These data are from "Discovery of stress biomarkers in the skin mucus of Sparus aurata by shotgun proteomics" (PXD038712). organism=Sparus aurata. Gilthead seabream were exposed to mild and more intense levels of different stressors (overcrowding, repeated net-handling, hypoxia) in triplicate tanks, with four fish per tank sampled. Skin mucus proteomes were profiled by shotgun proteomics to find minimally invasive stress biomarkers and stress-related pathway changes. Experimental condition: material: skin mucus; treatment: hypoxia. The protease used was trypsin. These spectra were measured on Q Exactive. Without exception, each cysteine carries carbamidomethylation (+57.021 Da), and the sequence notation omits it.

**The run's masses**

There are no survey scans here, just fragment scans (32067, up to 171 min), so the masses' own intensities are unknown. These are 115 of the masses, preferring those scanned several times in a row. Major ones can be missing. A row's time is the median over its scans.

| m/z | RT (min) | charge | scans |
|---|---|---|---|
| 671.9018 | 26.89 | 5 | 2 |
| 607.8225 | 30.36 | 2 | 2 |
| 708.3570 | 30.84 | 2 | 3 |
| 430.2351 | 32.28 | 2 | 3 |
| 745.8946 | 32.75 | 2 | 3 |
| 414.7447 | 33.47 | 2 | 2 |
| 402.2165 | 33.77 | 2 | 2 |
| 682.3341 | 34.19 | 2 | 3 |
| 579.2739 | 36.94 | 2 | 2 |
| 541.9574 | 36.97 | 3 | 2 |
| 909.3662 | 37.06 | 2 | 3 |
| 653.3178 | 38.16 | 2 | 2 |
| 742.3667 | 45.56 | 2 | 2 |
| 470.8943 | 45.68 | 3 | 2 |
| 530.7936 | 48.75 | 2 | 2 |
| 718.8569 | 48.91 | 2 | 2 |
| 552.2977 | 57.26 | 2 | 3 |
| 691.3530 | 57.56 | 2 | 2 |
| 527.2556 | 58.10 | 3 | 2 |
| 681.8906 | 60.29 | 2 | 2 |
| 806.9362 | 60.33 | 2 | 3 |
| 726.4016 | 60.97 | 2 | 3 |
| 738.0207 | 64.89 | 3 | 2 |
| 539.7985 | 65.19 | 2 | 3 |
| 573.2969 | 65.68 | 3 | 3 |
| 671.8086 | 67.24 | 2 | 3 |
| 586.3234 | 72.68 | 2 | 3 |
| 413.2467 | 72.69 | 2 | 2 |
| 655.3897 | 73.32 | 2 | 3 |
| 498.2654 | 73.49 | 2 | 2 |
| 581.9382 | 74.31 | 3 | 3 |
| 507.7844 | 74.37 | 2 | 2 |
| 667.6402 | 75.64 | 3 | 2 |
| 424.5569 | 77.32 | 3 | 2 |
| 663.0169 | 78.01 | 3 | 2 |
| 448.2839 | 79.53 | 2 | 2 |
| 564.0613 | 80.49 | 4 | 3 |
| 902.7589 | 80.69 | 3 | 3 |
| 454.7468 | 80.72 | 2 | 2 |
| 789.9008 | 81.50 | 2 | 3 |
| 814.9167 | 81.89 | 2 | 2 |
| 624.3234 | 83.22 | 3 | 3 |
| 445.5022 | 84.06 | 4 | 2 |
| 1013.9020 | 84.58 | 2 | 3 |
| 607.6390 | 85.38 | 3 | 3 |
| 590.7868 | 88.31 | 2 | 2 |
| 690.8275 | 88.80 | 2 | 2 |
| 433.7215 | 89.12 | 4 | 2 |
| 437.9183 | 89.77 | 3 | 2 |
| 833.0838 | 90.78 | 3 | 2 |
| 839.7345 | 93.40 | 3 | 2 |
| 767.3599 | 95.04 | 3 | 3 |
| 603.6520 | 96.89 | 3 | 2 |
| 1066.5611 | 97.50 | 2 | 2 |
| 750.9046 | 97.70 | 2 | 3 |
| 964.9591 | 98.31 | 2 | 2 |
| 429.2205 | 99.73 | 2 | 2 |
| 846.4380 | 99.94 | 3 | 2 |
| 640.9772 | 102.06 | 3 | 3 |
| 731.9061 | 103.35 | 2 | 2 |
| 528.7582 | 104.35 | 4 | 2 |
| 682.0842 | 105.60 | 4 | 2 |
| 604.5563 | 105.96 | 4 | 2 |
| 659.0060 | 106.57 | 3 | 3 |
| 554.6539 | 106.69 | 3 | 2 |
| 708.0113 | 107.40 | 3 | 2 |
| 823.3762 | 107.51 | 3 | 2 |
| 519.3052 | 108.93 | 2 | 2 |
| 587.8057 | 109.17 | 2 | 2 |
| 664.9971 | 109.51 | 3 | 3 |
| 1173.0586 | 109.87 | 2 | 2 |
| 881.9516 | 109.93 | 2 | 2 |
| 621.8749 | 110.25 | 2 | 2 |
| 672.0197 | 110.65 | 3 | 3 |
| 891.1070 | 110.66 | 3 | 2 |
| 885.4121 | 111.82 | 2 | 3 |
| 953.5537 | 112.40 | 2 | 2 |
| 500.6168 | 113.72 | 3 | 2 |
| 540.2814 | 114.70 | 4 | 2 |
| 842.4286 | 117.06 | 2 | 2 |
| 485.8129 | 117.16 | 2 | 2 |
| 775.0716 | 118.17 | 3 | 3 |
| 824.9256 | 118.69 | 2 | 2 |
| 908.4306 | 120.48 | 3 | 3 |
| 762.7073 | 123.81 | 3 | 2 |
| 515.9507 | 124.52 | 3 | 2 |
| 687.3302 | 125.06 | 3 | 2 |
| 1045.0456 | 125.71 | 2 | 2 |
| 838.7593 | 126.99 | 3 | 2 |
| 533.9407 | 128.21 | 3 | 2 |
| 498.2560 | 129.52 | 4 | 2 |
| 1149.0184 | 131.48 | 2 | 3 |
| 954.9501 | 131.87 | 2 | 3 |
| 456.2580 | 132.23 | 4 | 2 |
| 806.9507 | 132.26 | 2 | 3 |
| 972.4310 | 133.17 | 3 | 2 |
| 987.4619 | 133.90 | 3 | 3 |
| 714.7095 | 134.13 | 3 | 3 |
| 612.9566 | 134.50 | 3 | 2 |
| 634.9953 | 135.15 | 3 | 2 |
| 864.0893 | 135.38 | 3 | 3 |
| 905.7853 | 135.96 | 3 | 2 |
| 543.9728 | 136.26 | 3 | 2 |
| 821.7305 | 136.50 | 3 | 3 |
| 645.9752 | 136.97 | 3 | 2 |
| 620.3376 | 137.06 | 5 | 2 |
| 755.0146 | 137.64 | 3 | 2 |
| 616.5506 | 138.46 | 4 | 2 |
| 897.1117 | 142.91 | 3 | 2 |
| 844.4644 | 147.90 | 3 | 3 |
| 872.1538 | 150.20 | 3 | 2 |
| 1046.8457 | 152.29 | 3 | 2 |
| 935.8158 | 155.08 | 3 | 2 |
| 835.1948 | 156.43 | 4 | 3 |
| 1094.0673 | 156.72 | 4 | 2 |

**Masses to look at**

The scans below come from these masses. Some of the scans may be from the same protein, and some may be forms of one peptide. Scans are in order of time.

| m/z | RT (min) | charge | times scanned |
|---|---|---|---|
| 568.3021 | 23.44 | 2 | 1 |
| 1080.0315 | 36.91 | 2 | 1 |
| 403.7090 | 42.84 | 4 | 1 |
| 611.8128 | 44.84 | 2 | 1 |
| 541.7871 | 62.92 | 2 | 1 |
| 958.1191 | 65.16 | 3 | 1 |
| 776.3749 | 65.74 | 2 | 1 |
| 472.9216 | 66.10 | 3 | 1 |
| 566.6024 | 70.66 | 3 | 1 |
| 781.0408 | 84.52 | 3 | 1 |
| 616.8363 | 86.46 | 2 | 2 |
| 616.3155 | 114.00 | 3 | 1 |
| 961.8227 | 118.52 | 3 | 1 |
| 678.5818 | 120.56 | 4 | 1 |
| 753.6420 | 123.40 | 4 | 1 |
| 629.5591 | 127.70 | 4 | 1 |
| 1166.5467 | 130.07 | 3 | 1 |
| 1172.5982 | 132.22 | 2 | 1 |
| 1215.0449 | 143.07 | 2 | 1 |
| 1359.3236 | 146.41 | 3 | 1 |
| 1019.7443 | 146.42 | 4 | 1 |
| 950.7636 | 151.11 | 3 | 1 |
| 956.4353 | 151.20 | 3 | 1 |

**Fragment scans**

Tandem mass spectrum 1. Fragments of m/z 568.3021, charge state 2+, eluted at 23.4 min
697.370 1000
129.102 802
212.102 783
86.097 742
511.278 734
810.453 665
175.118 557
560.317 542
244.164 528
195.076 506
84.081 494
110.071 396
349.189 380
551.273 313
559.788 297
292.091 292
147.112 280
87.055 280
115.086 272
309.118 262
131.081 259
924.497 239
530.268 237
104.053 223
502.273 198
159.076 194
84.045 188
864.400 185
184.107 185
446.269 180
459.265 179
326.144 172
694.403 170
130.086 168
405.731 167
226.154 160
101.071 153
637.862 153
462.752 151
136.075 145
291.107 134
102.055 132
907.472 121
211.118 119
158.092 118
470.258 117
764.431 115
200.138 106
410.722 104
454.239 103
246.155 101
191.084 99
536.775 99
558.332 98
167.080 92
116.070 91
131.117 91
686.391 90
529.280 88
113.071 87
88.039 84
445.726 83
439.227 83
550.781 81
Fragment assignments: Imm-L/I (86.097); a1 (87.055); Imm-H (110.071); y1-NH3 (158.092); y1 (175.118); a2 (184.107); b2-NH3 (195.076); b2 (212.102); y2 (246.155); b3-NH3 (309.118); b3 (326.144); y6^2 (349.189); y7^2 (405.731); b4 (439.227); b8^2 (445.726); y4 (446.269); y8-NH3^2 (454.239); y8^2 (462.752); y9-H2O^2 (502.273); y9^2 (511.278); parent-NH3^2 (559.788); y5 (560.317); y6 (697.370); y7 (810.453); y8-NH3 (907.472); y8 (924.497)
Likeliest peptide: NPNLHNSLAR (firm, 99%)

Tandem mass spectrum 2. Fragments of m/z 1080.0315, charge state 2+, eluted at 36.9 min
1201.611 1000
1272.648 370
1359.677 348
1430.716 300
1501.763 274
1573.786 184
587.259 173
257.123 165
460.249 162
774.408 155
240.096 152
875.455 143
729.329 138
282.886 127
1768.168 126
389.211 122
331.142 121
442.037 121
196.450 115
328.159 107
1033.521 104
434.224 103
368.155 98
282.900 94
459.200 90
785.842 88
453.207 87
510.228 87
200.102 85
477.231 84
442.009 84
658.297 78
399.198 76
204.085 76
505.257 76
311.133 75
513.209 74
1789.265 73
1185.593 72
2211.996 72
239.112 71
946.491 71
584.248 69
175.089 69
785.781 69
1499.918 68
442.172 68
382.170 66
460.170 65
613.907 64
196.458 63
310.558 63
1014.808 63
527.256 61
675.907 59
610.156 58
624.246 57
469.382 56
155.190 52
Fragment assignments: a2 (175.089); int. AQ (200.102); int. QQ (257.123); int. AQQ (328.159); b3 (331.142); y4 (389.211); int. QQAA (399.198); b4-NH3 (442.172); b4 (459.200); y5 (460.249); b5 (587.259); b6 (658.297); b7 (729.329); y9 (774.408); y10 (875.455); y11 (946.491); y12 (1033.521); y14 (1201.611); y15 (1272.648); y16 (1359.677); y17 (1430.716); y18 (1501.763)
Likeliest peptide: MAQQQAAASAPASATGGSIAGNAK (firm, 99%)

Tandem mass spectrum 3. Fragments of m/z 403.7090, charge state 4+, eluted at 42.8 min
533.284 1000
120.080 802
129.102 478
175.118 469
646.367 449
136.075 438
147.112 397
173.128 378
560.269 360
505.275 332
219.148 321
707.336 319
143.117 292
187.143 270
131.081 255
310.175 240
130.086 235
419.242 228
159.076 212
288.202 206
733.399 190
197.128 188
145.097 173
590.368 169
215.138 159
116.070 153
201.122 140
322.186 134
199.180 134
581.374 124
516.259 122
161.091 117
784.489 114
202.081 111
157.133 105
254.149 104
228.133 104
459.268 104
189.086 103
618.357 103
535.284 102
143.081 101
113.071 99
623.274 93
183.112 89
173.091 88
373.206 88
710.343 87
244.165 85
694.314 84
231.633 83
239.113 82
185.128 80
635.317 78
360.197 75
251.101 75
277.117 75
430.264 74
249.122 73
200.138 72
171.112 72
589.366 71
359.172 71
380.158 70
Fragment assignments: y2-NH3^2 (116.070); Imm-F (120.080); y1-H2O (129.102); y1-NH3 (130.086); a2 (145.097); y1 (147.112); b2 (173.091); y10^2 (516.259); y12^2 (635.317); y7 (710.343)
Likeliest peptide: ATGITHAIHGNFSGTK (good, 90%)

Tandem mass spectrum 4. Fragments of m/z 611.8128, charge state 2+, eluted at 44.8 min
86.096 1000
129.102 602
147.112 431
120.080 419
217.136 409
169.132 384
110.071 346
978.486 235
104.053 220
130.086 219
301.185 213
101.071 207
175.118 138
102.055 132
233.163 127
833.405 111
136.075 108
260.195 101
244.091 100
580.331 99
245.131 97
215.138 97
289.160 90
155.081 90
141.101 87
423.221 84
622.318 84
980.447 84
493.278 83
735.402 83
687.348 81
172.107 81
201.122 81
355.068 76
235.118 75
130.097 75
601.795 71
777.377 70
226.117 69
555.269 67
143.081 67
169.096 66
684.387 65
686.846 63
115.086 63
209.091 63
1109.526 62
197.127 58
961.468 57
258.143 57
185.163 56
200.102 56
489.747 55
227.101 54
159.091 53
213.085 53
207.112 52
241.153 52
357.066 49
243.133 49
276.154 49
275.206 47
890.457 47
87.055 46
Fragment assignments: Imm-L/I (86.096); Imm-Q (101.071); Imm-E (102.055); Imm-M (104.053); y1-H2O (129.102); y1-NH3 (130.086); y1 (147.112); a2 (217.136); b2 (245.131); y2 (275.206); y8^2 (489.747); y4 (493.278); y9^2 (555.269); y5 (622.318); y6 (735.402); y8-NH3 (961.468); y8 (978.486); y9 (1109.526)
Likeliest peptide: LMDQLESMKK (firm, 99%)

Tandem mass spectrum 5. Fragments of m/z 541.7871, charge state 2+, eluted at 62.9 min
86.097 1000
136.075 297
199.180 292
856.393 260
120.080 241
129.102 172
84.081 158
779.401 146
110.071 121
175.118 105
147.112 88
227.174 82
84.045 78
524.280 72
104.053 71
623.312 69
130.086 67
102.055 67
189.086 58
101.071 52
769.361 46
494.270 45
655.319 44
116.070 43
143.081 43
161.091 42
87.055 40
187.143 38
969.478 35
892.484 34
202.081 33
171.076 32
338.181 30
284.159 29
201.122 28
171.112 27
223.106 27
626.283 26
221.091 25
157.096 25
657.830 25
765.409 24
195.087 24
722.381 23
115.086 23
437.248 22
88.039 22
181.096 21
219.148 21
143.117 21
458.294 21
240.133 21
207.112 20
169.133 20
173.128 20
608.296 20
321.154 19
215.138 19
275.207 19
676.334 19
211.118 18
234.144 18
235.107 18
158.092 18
Fragment assignments: Imm-L/I (86.097); Imm-N (87.055); Imm-M (104.053); Imm-Y (136.075); y1-NH3 (158.092); int. LS-CO (173.128); y1 (175.118); a2 (199.180); int. LS (201.122); int. SN (202.081); b2 (227.174); y2-NH3 (321.154); y2 (338.181); y3 (437.248); y4 (524.280); y5 (655.319); y6 (769.361); y7 (856.393); y8 (969.478)
Likeliest peptide: LLSNMSVYR (firm, 99%)

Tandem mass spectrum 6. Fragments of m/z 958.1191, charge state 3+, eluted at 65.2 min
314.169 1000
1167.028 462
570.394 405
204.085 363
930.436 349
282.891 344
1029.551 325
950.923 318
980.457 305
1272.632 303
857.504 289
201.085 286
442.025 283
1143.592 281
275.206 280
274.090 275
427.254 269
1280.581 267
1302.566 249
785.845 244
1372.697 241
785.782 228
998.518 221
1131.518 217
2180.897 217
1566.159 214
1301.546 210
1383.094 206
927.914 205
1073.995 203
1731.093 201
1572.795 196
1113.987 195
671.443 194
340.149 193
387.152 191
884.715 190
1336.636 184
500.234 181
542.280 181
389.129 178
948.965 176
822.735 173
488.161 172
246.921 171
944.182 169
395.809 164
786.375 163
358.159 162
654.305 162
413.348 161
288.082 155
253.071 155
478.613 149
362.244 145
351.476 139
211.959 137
Fragment assignments: nothing assigned
Likeliest peptide: not identified

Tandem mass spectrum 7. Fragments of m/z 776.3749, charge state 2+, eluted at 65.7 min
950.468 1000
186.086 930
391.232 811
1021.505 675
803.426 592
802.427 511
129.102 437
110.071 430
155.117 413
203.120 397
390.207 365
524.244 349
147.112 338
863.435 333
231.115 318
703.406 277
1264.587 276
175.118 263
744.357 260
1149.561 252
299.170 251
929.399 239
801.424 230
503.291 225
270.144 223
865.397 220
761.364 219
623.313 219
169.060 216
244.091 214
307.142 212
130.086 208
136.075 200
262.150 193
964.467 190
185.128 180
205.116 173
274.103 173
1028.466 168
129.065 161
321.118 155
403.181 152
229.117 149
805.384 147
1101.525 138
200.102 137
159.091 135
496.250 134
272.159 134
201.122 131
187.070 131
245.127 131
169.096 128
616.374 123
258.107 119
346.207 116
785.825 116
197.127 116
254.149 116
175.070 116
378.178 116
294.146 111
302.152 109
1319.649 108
Fragment assignments: b2 (175.070); y1 (175.118); y2 (262.150); b3-H2O (270.144); y3 (390.207); b4 (403.181); y4 (503.291); y5 (616.374); y6 (703.406); y7 (863.435); y8 (950.468); y9 (1021.505); y10 (1149.561); y11 (1264.587)
Likeliest peptide: SSLDQASCSLIQSR (firm, 99%)

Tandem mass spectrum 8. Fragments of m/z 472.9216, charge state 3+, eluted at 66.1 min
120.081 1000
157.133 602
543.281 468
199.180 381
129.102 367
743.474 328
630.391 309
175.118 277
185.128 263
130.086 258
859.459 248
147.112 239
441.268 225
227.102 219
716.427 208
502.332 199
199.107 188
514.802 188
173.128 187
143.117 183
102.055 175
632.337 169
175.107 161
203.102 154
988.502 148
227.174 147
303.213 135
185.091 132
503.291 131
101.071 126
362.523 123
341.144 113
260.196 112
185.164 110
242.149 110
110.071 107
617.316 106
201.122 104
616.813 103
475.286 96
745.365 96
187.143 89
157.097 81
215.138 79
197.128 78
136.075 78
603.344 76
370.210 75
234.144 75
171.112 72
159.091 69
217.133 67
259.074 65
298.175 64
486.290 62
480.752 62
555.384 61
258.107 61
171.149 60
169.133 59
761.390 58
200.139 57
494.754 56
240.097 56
Fragment assignments: Imm-E (102.055); Imm-F (120.081); a2 (157.133); y1 (175.118); b2 (185.128); y2 (303.213); int. PEN (341.144); y9^3 (362.523); y8^2 (494.754); y4 (503.291); y9^2 (543.281); y10^2 (616.813); y10^2 iso1 (617.316); y5 (632.337); y7 (859.459); y8 (988.502)
Likeliest peptide: ALFPENLEAEKR (firm, 99%)

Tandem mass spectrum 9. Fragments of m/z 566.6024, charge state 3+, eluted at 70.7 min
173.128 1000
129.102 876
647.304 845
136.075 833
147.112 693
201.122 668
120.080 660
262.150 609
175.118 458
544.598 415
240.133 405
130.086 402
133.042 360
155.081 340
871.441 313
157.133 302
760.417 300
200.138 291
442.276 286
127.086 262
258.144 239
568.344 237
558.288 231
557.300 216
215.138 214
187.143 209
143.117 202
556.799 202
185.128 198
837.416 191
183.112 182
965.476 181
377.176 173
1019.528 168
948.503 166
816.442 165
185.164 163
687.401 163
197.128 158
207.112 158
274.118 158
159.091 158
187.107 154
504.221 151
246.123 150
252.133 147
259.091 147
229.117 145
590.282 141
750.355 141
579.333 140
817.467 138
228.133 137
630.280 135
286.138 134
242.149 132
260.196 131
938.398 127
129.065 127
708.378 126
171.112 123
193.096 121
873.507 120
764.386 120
Fragment assignments: a2 (127.086); Imm-C(cam) (133.042); b2 (155.081); y1 (175.118); b3 (252.133); y2 (262.150); y3 (377.176); y5 (590.282); y6-NH3 (630.280); y6 (647.304); b9 (938.398)
Likeliest peptide: GPPPNLSDCIGNVDSR (firm, 99%)

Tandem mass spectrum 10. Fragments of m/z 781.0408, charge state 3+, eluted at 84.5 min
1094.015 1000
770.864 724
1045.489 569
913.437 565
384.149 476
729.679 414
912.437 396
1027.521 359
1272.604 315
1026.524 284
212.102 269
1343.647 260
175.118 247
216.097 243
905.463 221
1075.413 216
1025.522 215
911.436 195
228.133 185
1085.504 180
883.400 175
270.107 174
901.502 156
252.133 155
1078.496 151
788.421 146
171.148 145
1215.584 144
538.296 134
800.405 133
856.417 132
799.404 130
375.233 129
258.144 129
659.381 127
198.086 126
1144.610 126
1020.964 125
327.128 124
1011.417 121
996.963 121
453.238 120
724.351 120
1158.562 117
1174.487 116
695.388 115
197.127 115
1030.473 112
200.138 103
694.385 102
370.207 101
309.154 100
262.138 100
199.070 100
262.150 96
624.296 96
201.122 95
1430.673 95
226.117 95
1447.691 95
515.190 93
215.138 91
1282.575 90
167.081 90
Fragment assignments: b3 (252.133); y2 (262.138); int. PPN (309.154); y8^2 (453.238); int. PPNLSD (624.296); y20^3 (729.679); y16^2 (883.400); y8 (905.463); y18^2 (996.963); y19^2 (1045.489); y20-NH3^2 (1085.504); y20^2 (1094.015); y11-H2O (1215.584); y12-H2O (1272.604)
Likeliest peptide: GPPPNLSDCIGNVDSRAESIDK (good, 90%)

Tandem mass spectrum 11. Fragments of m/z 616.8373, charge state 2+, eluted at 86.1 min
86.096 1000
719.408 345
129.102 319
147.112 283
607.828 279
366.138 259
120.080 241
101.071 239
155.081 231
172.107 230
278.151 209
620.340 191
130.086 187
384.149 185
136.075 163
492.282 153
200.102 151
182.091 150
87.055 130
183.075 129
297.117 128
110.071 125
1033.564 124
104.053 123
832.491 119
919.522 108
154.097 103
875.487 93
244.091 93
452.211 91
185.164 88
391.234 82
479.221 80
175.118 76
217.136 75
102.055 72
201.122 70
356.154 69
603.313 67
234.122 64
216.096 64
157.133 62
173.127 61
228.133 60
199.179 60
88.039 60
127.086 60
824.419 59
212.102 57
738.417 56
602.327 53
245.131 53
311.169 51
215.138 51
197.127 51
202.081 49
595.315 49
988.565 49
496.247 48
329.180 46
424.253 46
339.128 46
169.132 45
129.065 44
Fragment assignments: Imm-L/I (86.096); Imm-N (87.055); a1 (101.071); Imm-M (104.053); y1-H2O (129.102); y1-NH3 (130.086); y1 (147.112); a2 (172.107); int. SL-CO (173.127); b2-H2O (182.091); b2-NH3 (183.075); int. TL-H2O (197.127); b2 (200.102); int. SL (201.122); int. NS (202.081); int. TL (215.138); int. LM-CO (217.136); int. VQ (228.133); int. LM (245.131); y2 (278.151); b3-NH3 (297.117); int. VQT-H2O (311.169); int. VQT (329.180); b4-NH3 (384.149); y3 (391.234); y4 (492.282); b5-H2O (496.247); b6-H2O (595.315); y5-H2O (602.327); y5-NH3 (603.313); parent-H2O^2 (607.828); y5 (620.340); y6 (719.408); b8-H2O (824.419); y7 (832.491); y8 (919.522); y9 (1033.564)
Likeliest peptide: QANSLVQTLMK (firm, 99%)

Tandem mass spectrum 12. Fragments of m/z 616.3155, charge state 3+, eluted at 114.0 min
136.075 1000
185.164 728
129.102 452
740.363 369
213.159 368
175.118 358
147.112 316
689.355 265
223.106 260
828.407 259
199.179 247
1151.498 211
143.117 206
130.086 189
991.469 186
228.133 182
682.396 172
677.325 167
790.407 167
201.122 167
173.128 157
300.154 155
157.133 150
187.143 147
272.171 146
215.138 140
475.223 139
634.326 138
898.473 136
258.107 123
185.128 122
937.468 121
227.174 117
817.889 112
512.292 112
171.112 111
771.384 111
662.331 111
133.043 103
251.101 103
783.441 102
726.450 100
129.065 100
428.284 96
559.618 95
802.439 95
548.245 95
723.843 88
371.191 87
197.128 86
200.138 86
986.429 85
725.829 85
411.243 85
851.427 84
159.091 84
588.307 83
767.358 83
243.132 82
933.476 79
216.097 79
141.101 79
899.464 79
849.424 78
Fragment assignments: Imm-C(cam) (133.043); Imm-Y (136.075); y1 (175.118); a2 (185.164); b2 (213.159); int. ADA (258.107); y2 (272.171); int. LAD (300.154); int. LADA (371.191); y5 (634.326); y12^2 (725.829); y6 (771.384); y14^2 (817.889); y7 (828.407); y8 (991.469); y9 (1151.498)
Likeliest peptide: LVLADALCYGHTFNPR (firm, 99%)

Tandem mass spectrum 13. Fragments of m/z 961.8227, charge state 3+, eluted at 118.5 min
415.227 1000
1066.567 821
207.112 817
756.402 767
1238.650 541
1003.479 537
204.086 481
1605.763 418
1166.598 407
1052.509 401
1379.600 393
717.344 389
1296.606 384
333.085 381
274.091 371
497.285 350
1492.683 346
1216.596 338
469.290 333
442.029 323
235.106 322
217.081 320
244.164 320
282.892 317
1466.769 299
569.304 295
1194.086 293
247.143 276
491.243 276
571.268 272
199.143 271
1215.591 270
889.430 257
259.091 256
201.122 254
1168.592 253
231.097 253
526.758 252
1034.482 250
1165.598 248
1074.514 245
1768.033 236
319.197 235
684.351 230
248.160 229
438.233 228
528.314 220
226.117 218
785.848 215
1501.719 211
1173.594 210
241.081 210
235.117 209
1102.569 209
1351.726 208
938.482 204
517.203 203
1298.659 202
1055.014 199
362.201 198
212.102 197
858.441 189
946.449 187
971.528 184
Fragment assignments: b2 (247.143); y2 (248.160); y3 (319.197); a4 (469.290); b4 (497.285); b9^2 (526.758); y9 (1034.482); b9 (1052.509); b10 (1165.598); y21^2 (1194.086); y12 (1379.600); y13 (1492.683); y14 (1605.763)
Likeliest peptide: FVIHPETNNLILIETDHNAYTEATK (firm, 99%)
Likely also present: WQHDMFDNGFSGFNGAAGGGGGAGVETGGK, 3+, precursor 962.41. Ions: y4 (362.201); y5 (491.243); y11 (889.430); y12 (946.449); y13 (1003.479); y14 (1074.514)

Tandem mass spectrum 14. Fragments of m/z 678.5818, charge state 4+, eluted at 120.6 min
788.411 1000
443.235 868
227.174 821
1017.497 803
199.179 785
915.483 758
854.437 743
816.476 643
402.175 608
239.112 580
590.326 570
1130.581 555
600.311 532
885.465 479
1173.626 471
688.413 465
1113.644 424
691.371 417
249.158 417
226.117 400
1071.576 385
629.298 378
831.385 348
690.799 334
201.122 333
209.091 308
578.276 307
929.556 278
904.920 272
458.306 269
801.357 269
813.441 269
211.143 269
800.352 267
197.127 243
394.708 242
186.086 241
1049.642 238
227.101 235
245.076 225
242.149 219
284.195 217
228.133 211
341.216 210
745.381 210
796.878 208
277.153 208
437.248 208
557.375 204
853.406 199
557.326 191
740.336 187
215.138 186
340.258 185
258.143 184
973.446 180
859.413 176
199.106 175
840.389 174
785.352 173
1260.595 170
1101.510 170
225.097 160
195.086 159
Fragment assignments: b2 (239.112); y2-H2O (258.143); y7^2 (394.708); b3 (402.175); int. HVIS (437.248); y8^2 (443.235); y5 (578.276); b12^2 (690.799); b13^2 (740.336); y7 (788.411); b14^2 (796.878); b15-H2O^2 (831.385); b15^2 (840.389); b7-H2O (853.406); y16-H2O^2 (854.437); y8 (885.465); b16-H2O^2 (904.920)
Likeliest peptide: THYPCLVDAEGHVISFPPITNSEK (good, 90%)

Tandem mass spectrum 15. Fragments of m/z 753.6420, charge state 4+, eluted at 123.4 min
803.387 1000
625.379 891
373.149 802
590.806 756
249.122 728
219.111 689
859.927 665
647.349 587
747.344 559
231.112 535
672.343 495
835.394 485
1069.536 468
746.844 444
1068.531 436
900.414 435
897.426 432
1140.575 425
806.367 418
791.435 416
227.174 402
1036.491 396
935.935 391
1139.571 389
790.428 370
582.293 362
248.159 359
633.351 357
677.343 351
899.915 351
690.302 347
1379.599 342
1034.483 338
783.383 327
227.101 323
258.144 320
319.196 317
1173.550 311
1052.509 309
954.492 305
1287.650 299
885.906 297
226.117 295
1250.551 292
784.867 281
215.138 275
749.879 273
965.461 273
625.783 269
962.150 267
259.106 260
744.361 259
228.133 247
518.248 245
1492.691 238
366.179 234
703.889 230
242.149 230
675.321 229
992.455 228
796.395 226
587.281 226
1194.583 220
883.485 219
Compared with scan 13, this peptide measures about 128.09 Da heavier. Shared peaks include that scan's y2, y3, y9, y12 and y13. Shifted by that mass, divided by the ion's charge: scan 13's b4 to 625.379 (b5 here), b9^2 to 590.806 (b10^2 here).
Fragment assignments: y2 (248.159); y3 (319.196); b10-NH3^2 (582.293); b10^2 (590.806); b5 (625.379); y11^2 (625.783); b11^2 (647.349); y12^2 (690.302); b12^2 (703.889); y13^2 (746.844); y13^2 iso1 (747.344); y7 (783.383); y21^3 (796.395); y14^2 (803.387); y15^2 (859.927); y8 (897.426); y9 (1034.483); y11 (1250.551); y12 (1379.599); y13 (1492.691)
Likeliest peptide: KFVIHPETNNLILIETDHNAYTEATK (good, 90%)

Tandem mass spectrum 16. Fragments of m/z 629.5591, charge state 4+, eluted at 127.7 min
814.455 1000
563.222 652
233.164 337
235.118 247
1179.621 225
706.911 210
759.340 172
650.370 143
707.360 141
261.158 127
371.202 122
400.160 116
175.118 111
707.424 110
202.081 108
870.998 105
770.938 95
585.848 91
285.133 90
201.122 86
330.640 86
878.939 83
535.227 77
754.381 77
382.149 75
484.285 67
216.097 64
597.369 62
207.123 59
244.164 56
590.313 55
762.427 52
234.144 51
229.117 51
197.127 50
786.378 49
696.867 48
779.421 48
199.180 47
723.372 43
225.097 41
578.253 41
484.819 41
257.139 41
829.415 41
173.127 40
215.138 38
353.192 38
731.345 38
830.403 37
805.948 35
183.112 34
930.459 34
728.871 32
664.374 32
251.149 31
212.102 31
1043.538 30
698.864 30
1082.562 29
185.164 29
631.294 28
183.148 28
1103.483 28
Fragment assignments: y2 (234.144); a2 (257.139); b2 (285.133); b5^2 (330.640); y3-H2O (353.192); y3 (371.202); b3-H2O (382.149); b3 (400.160); y4 (484.285); a4 (535.227); b4 (563.222); y11^2 (590.313); y5 (597.369); a6 (731.345); b6 (759.340); y16^2 (878.939); y10 (1082.562); y11 (1179.621)
Likeliest peptide: HFDYPVVEDPHPNGAGWLIHSK (firm, 99%)

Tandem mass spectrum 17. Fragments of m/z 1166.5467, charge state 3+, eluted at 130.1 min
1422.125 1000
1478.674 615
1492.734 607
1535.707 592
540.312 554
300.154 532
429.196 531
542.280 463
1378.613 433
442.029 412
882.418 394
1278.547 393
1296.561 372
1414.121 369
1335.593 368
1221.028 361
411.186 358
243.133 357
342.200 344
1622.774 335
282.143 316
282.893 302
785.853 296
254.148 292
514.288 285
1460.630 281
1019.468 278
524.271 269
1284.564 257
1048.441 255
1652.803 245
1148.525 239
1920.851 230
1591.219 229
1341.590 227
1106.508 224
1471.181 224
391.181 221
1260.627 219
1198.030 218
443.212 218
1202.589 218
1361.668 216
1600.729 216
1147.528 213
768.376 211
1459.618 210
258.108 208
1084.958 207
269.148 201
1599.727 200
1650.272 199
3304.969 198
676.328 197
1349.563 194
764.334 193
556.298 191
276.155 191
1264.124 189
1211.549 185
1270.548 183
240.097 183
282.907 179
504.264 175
Fragment assignments: int. EL (243.133); y2 (276.155); b3-H2O (282.143); b3 (300.154); int. VEL (342.200); y3 (391.181); b4-H2O (411.186); b4 (429.196); y4 (504.264); a5 (514.288); b5-H2O (524.271); b5 (542.280); y6 (768.376); y7 (882.418); y8 (1019.468); y9 (1147.528); y9 iso1 (1148.525); y20^2 (1221.028); y10 (1260.627); y21^2 (1278.547); y23^2 (1378.613); y24^2 (1422.125); y25^2 (1478.674); y27-NH3^2 (1591.219); y27^2 (1599.727); y14 (1622.774)
Likeliest peptide: EAVELLSSLDETYQHCGAAYIQHNTYIDEK (firm, 99%)

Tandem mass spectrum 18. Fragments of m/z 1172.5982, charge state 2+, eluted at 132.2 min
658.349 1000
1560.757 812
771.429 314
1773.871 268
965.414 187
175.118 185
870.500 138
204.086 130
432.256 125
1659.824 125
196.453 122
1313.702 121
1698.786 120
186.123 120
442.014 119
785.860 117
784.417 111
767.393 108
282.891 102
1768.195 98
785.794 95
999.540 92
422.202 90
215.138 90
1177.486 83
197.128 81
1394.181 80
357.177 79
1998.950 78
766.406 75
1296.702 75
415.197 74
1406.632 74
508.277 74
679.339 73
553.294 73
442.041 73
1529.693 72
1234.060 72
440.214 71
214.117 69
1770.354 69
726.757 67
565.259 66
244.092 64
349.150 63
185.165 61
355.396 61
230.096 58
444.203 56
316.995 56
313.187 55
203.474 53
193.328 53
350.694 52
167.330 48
Fragment assignments: y1 (175.118); int. NV-CO (186.123); int. NV (214.117); a2 (215.138); b3 (357.177); y4 (432.256); b4-H2O (440.214); int. NSLE (444.203); b5-H2O (553.294); y6 (658.349); b7-H2O (766.406); b7-NH3 (767.393); y7 (771.429); b7 (784.417); y8 (870.500); y9 (999.540); y12 (1313.702); y14 (1560.757); y15 (1659.824); y16 (1773.871)
Likeliest peptide: ELNTLNVSCNSLEVLPEGLSR (firm, 99%)

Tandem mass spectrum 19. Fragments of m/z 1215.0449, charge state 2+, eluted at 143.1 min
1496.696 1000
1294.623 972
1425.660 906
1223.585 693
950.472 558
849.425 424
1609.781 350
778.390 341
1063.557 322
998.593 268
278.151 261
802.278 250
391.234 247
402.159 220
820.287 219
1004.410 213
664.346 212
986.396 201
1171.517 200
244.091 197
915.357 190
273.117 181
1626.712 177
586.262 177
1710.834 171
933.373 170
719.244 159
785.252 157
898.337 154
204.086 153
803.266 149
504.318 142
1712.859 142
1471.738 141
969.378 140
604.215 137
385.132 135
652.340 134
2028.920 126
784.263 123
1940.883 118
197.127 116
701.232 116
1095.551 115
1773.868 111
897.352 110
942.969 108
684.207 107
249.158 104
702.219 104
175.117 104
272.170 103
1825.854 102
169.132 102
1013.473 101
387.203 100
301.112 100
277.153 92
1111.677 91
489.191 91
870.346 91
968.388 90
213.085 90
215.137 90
Fragment assignments: int. TL-H2O (197.127); int. TL (215.137); int. NE (244.091); b3 (273.117); y2 (278.151); int. GNE (301.112); b4-NH3 (385.132); int. CLL (387.203); y3 (391.234); b4 (402.159); b5 (489.191); y4 (504.318); b6 (604.215); y5 (664.346); b7-H2O (701.232); b7-NH3 (702.219); b7 (719.244); y6 (778.390); b8-H2O (802.278); b8-NH3 (803.266); b8 (820.287); y7 (849.425); b9-H2O (915.357); b9 (933.373); y8 (950.472); b10-H2O (986.396); b10 (1004.410); y9 (1063.557); y10 (1223.585); y11 (1294.623); y12 (1425.660); y13 (1496.696); y14 (1609.781); y15 (1710.834); y16 (1825.854); y17 (1940.883)
Likeliest peptide: TGNESDDTLAMACLTANCLLMK (firm, 99%)

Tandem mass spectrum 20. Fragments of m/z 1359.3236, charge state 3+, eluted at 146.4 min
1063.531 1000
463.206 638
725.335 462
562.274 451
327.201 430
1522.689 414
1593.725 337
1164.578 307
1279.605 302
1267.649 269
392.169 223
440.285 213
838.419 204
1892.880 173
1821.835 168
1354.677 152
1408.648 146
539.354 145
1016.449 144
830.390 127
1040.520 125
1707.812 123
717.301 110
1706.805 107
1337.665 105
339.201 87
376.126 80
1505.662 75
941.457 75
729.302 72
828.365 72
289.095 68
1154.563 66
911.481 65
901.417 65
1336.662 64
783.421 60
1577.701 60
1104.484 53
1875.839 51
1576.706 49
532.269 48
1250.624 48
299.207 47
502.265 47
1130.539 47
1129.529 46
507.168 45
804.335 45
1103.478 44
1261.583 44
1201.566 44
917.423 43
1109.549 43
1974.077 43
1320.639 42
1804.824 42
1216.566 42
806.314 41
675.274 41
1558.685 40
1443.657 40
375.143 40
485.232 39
Fragment assignments: int. CQ (289.095); a3 (299.207); b3 (327.201); int. PQL (339.201); y3-NH3 (375.143); int. SCQ (376.126); y3 (392.169); b4 (440.285); y4 (463.206); int. QENL (485.232); int. PQLY (502.265); int. MSCQ (507.168); y9^2 (532.269); b5 (539.354); y5 (562.274); int. PIMSCQ (717.301); y6 (725.335); b7 (783.421); y7 (838.419); b8 (911.481); b9 (1040.520); y9 (1063.531); b10 (1154.563); y10 (1164.578); b11-NH3 (1250.624); y11-H2O (1261.583); b11 (1267.649); y11 (1279.605); b12-H2O (1336.662); b12 (1354.677); y12 (1408.648); y13-NH3 (1505.662); y13 (1522.689); y14-NH3 (1576.706); y14-NH3 iso1 (1577.701); y14 (1593.725); y15 (1706.805); y15 iso1 (1707.812); y16-NH3 (1804.824); y16 (1821.835); y17-NH3 (1875.839); y17 (1892.880)
Likeliest peptide: NLVLVDEQENLSPIMSCQIADLANEDTPQLYVACGR (firm, 99%)

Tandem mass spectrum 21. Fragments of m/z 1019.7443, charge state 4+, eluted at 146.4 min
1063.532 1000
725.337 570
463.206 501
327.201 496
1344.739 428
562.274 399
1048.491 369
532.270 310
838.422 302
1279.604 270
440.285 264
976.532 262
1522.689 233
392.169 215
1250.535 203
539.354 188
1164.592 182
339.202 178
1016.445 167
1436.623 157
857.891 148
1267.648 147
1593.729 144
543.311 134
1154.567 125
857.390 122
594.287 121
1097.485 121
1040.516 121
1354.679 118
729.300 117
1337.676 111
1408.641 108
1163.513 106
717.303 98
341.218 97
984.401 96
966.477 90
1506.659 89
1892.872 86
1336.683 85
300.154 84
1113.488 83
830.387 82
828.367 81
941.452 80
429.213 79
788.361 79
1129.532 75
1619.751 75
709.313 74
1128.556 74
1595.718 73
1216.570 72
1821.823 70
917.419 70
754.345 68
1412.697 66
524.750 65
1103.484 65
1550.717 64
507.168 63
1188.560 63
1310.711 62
Same neutral mass as scan 20, in a different charge state and at about the same time. Shared peaks include scan 20's y9, y9^2, y11, y12, y13, y14, y16 and y17.
Fragment assignments: int. IAD (300.154); b3 (327.201); int. PQL (339.202); y3 (392.169); int. SPIM (429.213); b4 (440.285); y4 (463.206); int. MSCQ (507.168); y9^2 (532.270); b5 (539.354); y5 (562.274); int. PIMSCQ (717.303); y6 (725.337); y14-H2O^2 (788.361); y7 (838.422); y8 (966.477); b9 (1040.516); y9 (1063.532); b10 (1154.567); b11 (1267.648); y11 (1279.604); b12 (1354.679); y12 (1408.641); y13 (1522.689); y14 (1593.729); y16 (1821.823); y17 (1892.872)
Likeliest peptide: NLVLVDEQENLSPIMSCQIADLANEDTPQLYVACGR (firm, 99%)

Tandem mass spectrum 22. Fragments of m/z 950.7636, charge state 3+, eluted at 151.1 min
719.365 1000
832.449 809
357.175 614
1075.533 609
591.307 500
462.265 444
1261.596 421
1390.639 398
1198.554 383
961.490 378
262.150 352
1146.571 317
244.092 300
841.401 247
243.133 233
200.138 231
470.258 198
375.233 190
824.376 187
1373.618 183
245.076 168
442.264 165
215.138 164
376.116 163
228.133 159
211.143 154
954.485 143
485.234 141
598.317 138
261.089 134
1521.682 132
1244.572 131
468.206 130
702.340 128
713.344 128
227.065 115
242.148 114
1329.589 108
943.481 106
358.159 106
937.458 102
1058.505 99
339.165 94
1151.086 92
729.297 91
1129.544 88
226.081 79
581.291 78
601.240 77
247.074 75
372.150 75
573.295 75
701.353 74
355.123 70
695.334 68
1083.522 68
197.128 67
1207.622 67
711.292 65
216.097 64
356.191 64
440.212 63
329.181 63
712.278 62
Fragment assignments: int. NI-CO (200.138); a2 (215.138); int. EN-CO (216.097); int. EN-H2O (226.081); int. ED-H2O (227.065); int. NI (228.133); int. IQ (242.148); b2 (243.133); int. EN (244.092); int. ED (245.076); int. DM (247.074); int. ME (261.089); y2 (262.150); a3 (329.181); b3-H2O (339.165); int. NIQ (356.191); b3 (357.175); int. LED (358.159); int. QDQ (372.150); y3 (375.233); int. EDM (376.116); a4 (442.264); y4 (462.265); b4 (470.258); int. ENIQ (485.234); y5-H2O (573.295); b5-NH3 (581.291); y5 (591.307); b5 (598.317); b6-H2O (695.334); y6-H2O (701.353); y6-NH3 (702.340); b6 (713.344); y6 (719.365); b7-NH3 (824.376); y7 (832.449); b7 (841.401); b8-NH3 (937.458); y8-H2O (943.481); b8 (954.485); y8 (961.490); y9-NH3 (1058.505); y9 (1075.533); b9 (1083.522); y10-NH3 (1129.544); y10 (1146.571); b10 (1198.554); y11-NH3 (1244.572); y11 (1261.596); b11 (1329.589); y12-NH3 (1373.618); y12 (1390.639); y13 (1521.682)
Likeliest peptide: IENIQDQLEDMMEDANEIQESLSR (firm, 99%)

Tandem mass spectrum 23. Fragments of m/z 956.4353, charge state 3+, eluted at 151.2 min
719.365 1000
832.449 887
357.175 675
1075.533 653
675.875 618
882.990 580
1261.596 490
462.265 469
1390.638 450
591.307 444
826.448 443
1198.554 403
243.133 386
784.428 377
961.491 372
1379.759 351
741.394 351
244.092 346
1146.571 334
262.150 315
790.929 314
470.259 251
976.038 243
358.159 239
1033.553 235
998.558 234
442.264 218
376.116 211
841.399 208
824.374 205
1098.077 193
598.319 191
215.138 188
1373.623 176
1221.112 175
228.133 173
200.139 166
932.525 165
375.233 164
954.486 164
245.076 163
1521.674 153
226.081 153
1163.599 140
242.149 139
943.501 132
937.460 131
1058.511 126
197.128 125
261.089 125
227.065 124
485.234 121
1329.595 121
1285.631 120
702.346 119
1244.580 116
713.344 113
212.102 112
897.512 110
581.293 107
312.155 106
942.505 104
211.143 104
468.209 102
Fragment assignments: int. NI-CO (200.139); a2 (215.138); int. EN-H2O (226.081); int. ED-H2O (227.065); int. NI (228.133); int. IQ (242.149); b2 (243.133); int. EN (244.092); int. ED (245.076); y2 (262.150); b3 (357.175); int. LED (358.159); y3 (375.233); int. EDM (376.116); a4 (442.264); y4 (462.265); b4 (470.259); int. ENIQ (485.234); b5-NH3 (581.293); y5 (591.307); b5 (598.319); y6-NH3 (702.346); b6 (713.344); y6 (719.365); b7-NH3 (824.374); y7 (832.449); b7 (841.399); b8-NH3 (937.460); b8 (954.486); y8 (961.491); y9-NH3 (1058.511); y9 (1075.533); y10 (1146.571); b10 (1198.554); y11-NH3 (1244.580); y11 (1261.596); b11 (1329.595); y12-NH3 (1373.623); y12 (1390.638)
Likeliest peptide: IENIQDQLEDMM(+15.99)EDANEIQESLSR via the M+1 peak (tentative, 55%); else IENIQDQLEDM(+15.99)MEDANEIQESLSR via the M+1 peak (tentative, 45%)

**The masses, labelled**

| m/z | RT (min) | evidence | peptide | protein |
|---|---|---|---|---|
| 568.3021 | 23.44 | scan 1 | NPNLHNSLAR | PKP1 |
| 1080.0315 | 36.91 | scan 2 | MAQQQAAASAPASATGGSIAGNAK | tbl1xr1a |
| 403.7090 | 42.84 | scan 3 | ATGITHAIHGNFSGTK | SF3B3 |
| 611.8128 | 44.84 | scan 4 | LMDQLESMKK | VTA1 |
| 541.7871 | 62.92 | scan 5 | LLSNMSVYR | PKP1 |
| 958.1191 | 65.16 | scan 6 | unassigned | - |
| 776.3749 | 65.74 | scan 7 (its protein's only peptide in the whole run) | SSLDQASCSLIQSR | INTS1 (rests on one peptide) |
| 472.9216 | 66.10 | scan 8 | ALFPENLEAEKR | myo1eb |
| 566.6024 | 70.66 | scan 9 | GPPPNLSDCIGNVDSR | CHMP5 |
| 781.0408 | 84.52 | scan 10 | GPPPNLSDCIGNVDSRAESIDK | CHMP5 |
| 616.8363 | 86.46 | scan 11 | QANSLVQTLMK | myo1eb |
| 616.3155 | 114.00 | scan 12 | LVLADALCYGHTFNPR | LAP3 |
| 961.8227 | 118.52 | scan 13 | FVIHPETNNLILIETDHNAYTEATK | SF3B3 |
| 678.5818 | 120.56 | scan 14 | THYPCLVDAEGHVISFPPITNSEK | LRRC47 |
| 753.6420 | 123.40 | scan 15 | KFVIHPETNNLILIETDHNAYTEATK | SF3B3 |
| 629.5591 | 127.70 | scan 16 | HFDYPVVEDPHPNGAGWLIHSK | PKP1 |
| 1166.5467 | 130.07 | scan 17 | EAVELLSSLDETYQHCGAAYIQHNTYIDEK | PKP1 |
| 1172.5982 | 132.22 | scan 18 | ELNTLNVSCNSLEVLPEGLSR | LRRC47 |
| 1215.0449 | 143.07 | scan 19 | TGNESDDTLAMACLTANCLLMK | PKP1 |
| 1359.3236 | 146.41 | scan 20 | NLVLVDEQENLSPIMSCQIADLANEDTPQLYVACGR | SF3B3 |
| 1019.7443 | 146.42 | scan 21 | NLVLVDEQENLSPIMSCQIADLANEDTPQLYVACGR | SF3B3 |
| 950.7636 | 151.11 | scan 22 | IENIQDQLEDMMEDANEIQESLSR | CHMP5 |
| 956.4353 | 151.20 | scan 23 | IENIQDQLEDMM(+15.99)EDANEIQESLSR via the M+1 peak (site uncertain) | CHMP5 |

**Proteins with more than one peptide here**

- Scans 1, 5, 16, 17 and 19: 5 peptides of Plakophilin 1b (PKP1, A0A671YUV4). These scans cover residues 160-168, 278-307, 533-554, 632-641 and 657-678 of its 754 residues.
- Scans 3, 13, 15, 20 and 21: 4 peptides of Splicing factor 3B subunit 3 (SF3B3, A0A671VBP0). These scans cover residues 11-26, 394-429 and 787-812 of its 1217 residues.
- Scans 8 and 11: 2 peptides of Osteoclast-stimulating factor 1 (myo1eb, A0A671UE07). These scans cover residues 542-553 and 566-576 of its 1109 residues.
- Scans 9, 10, 22 and 23: 3 peptides of Charged multivesicular body protein 5 (CHMP5, A0A671TTD7). These scans cover residues 12-33 and 128-151 of its 220 residues.
- Scans 14 and 18: 2 peptides of Leucine rich repeat containing 47 (LRRC47, A0A671U3E4). These scans cover residues 122-142 and 432-455 of its 560 residues.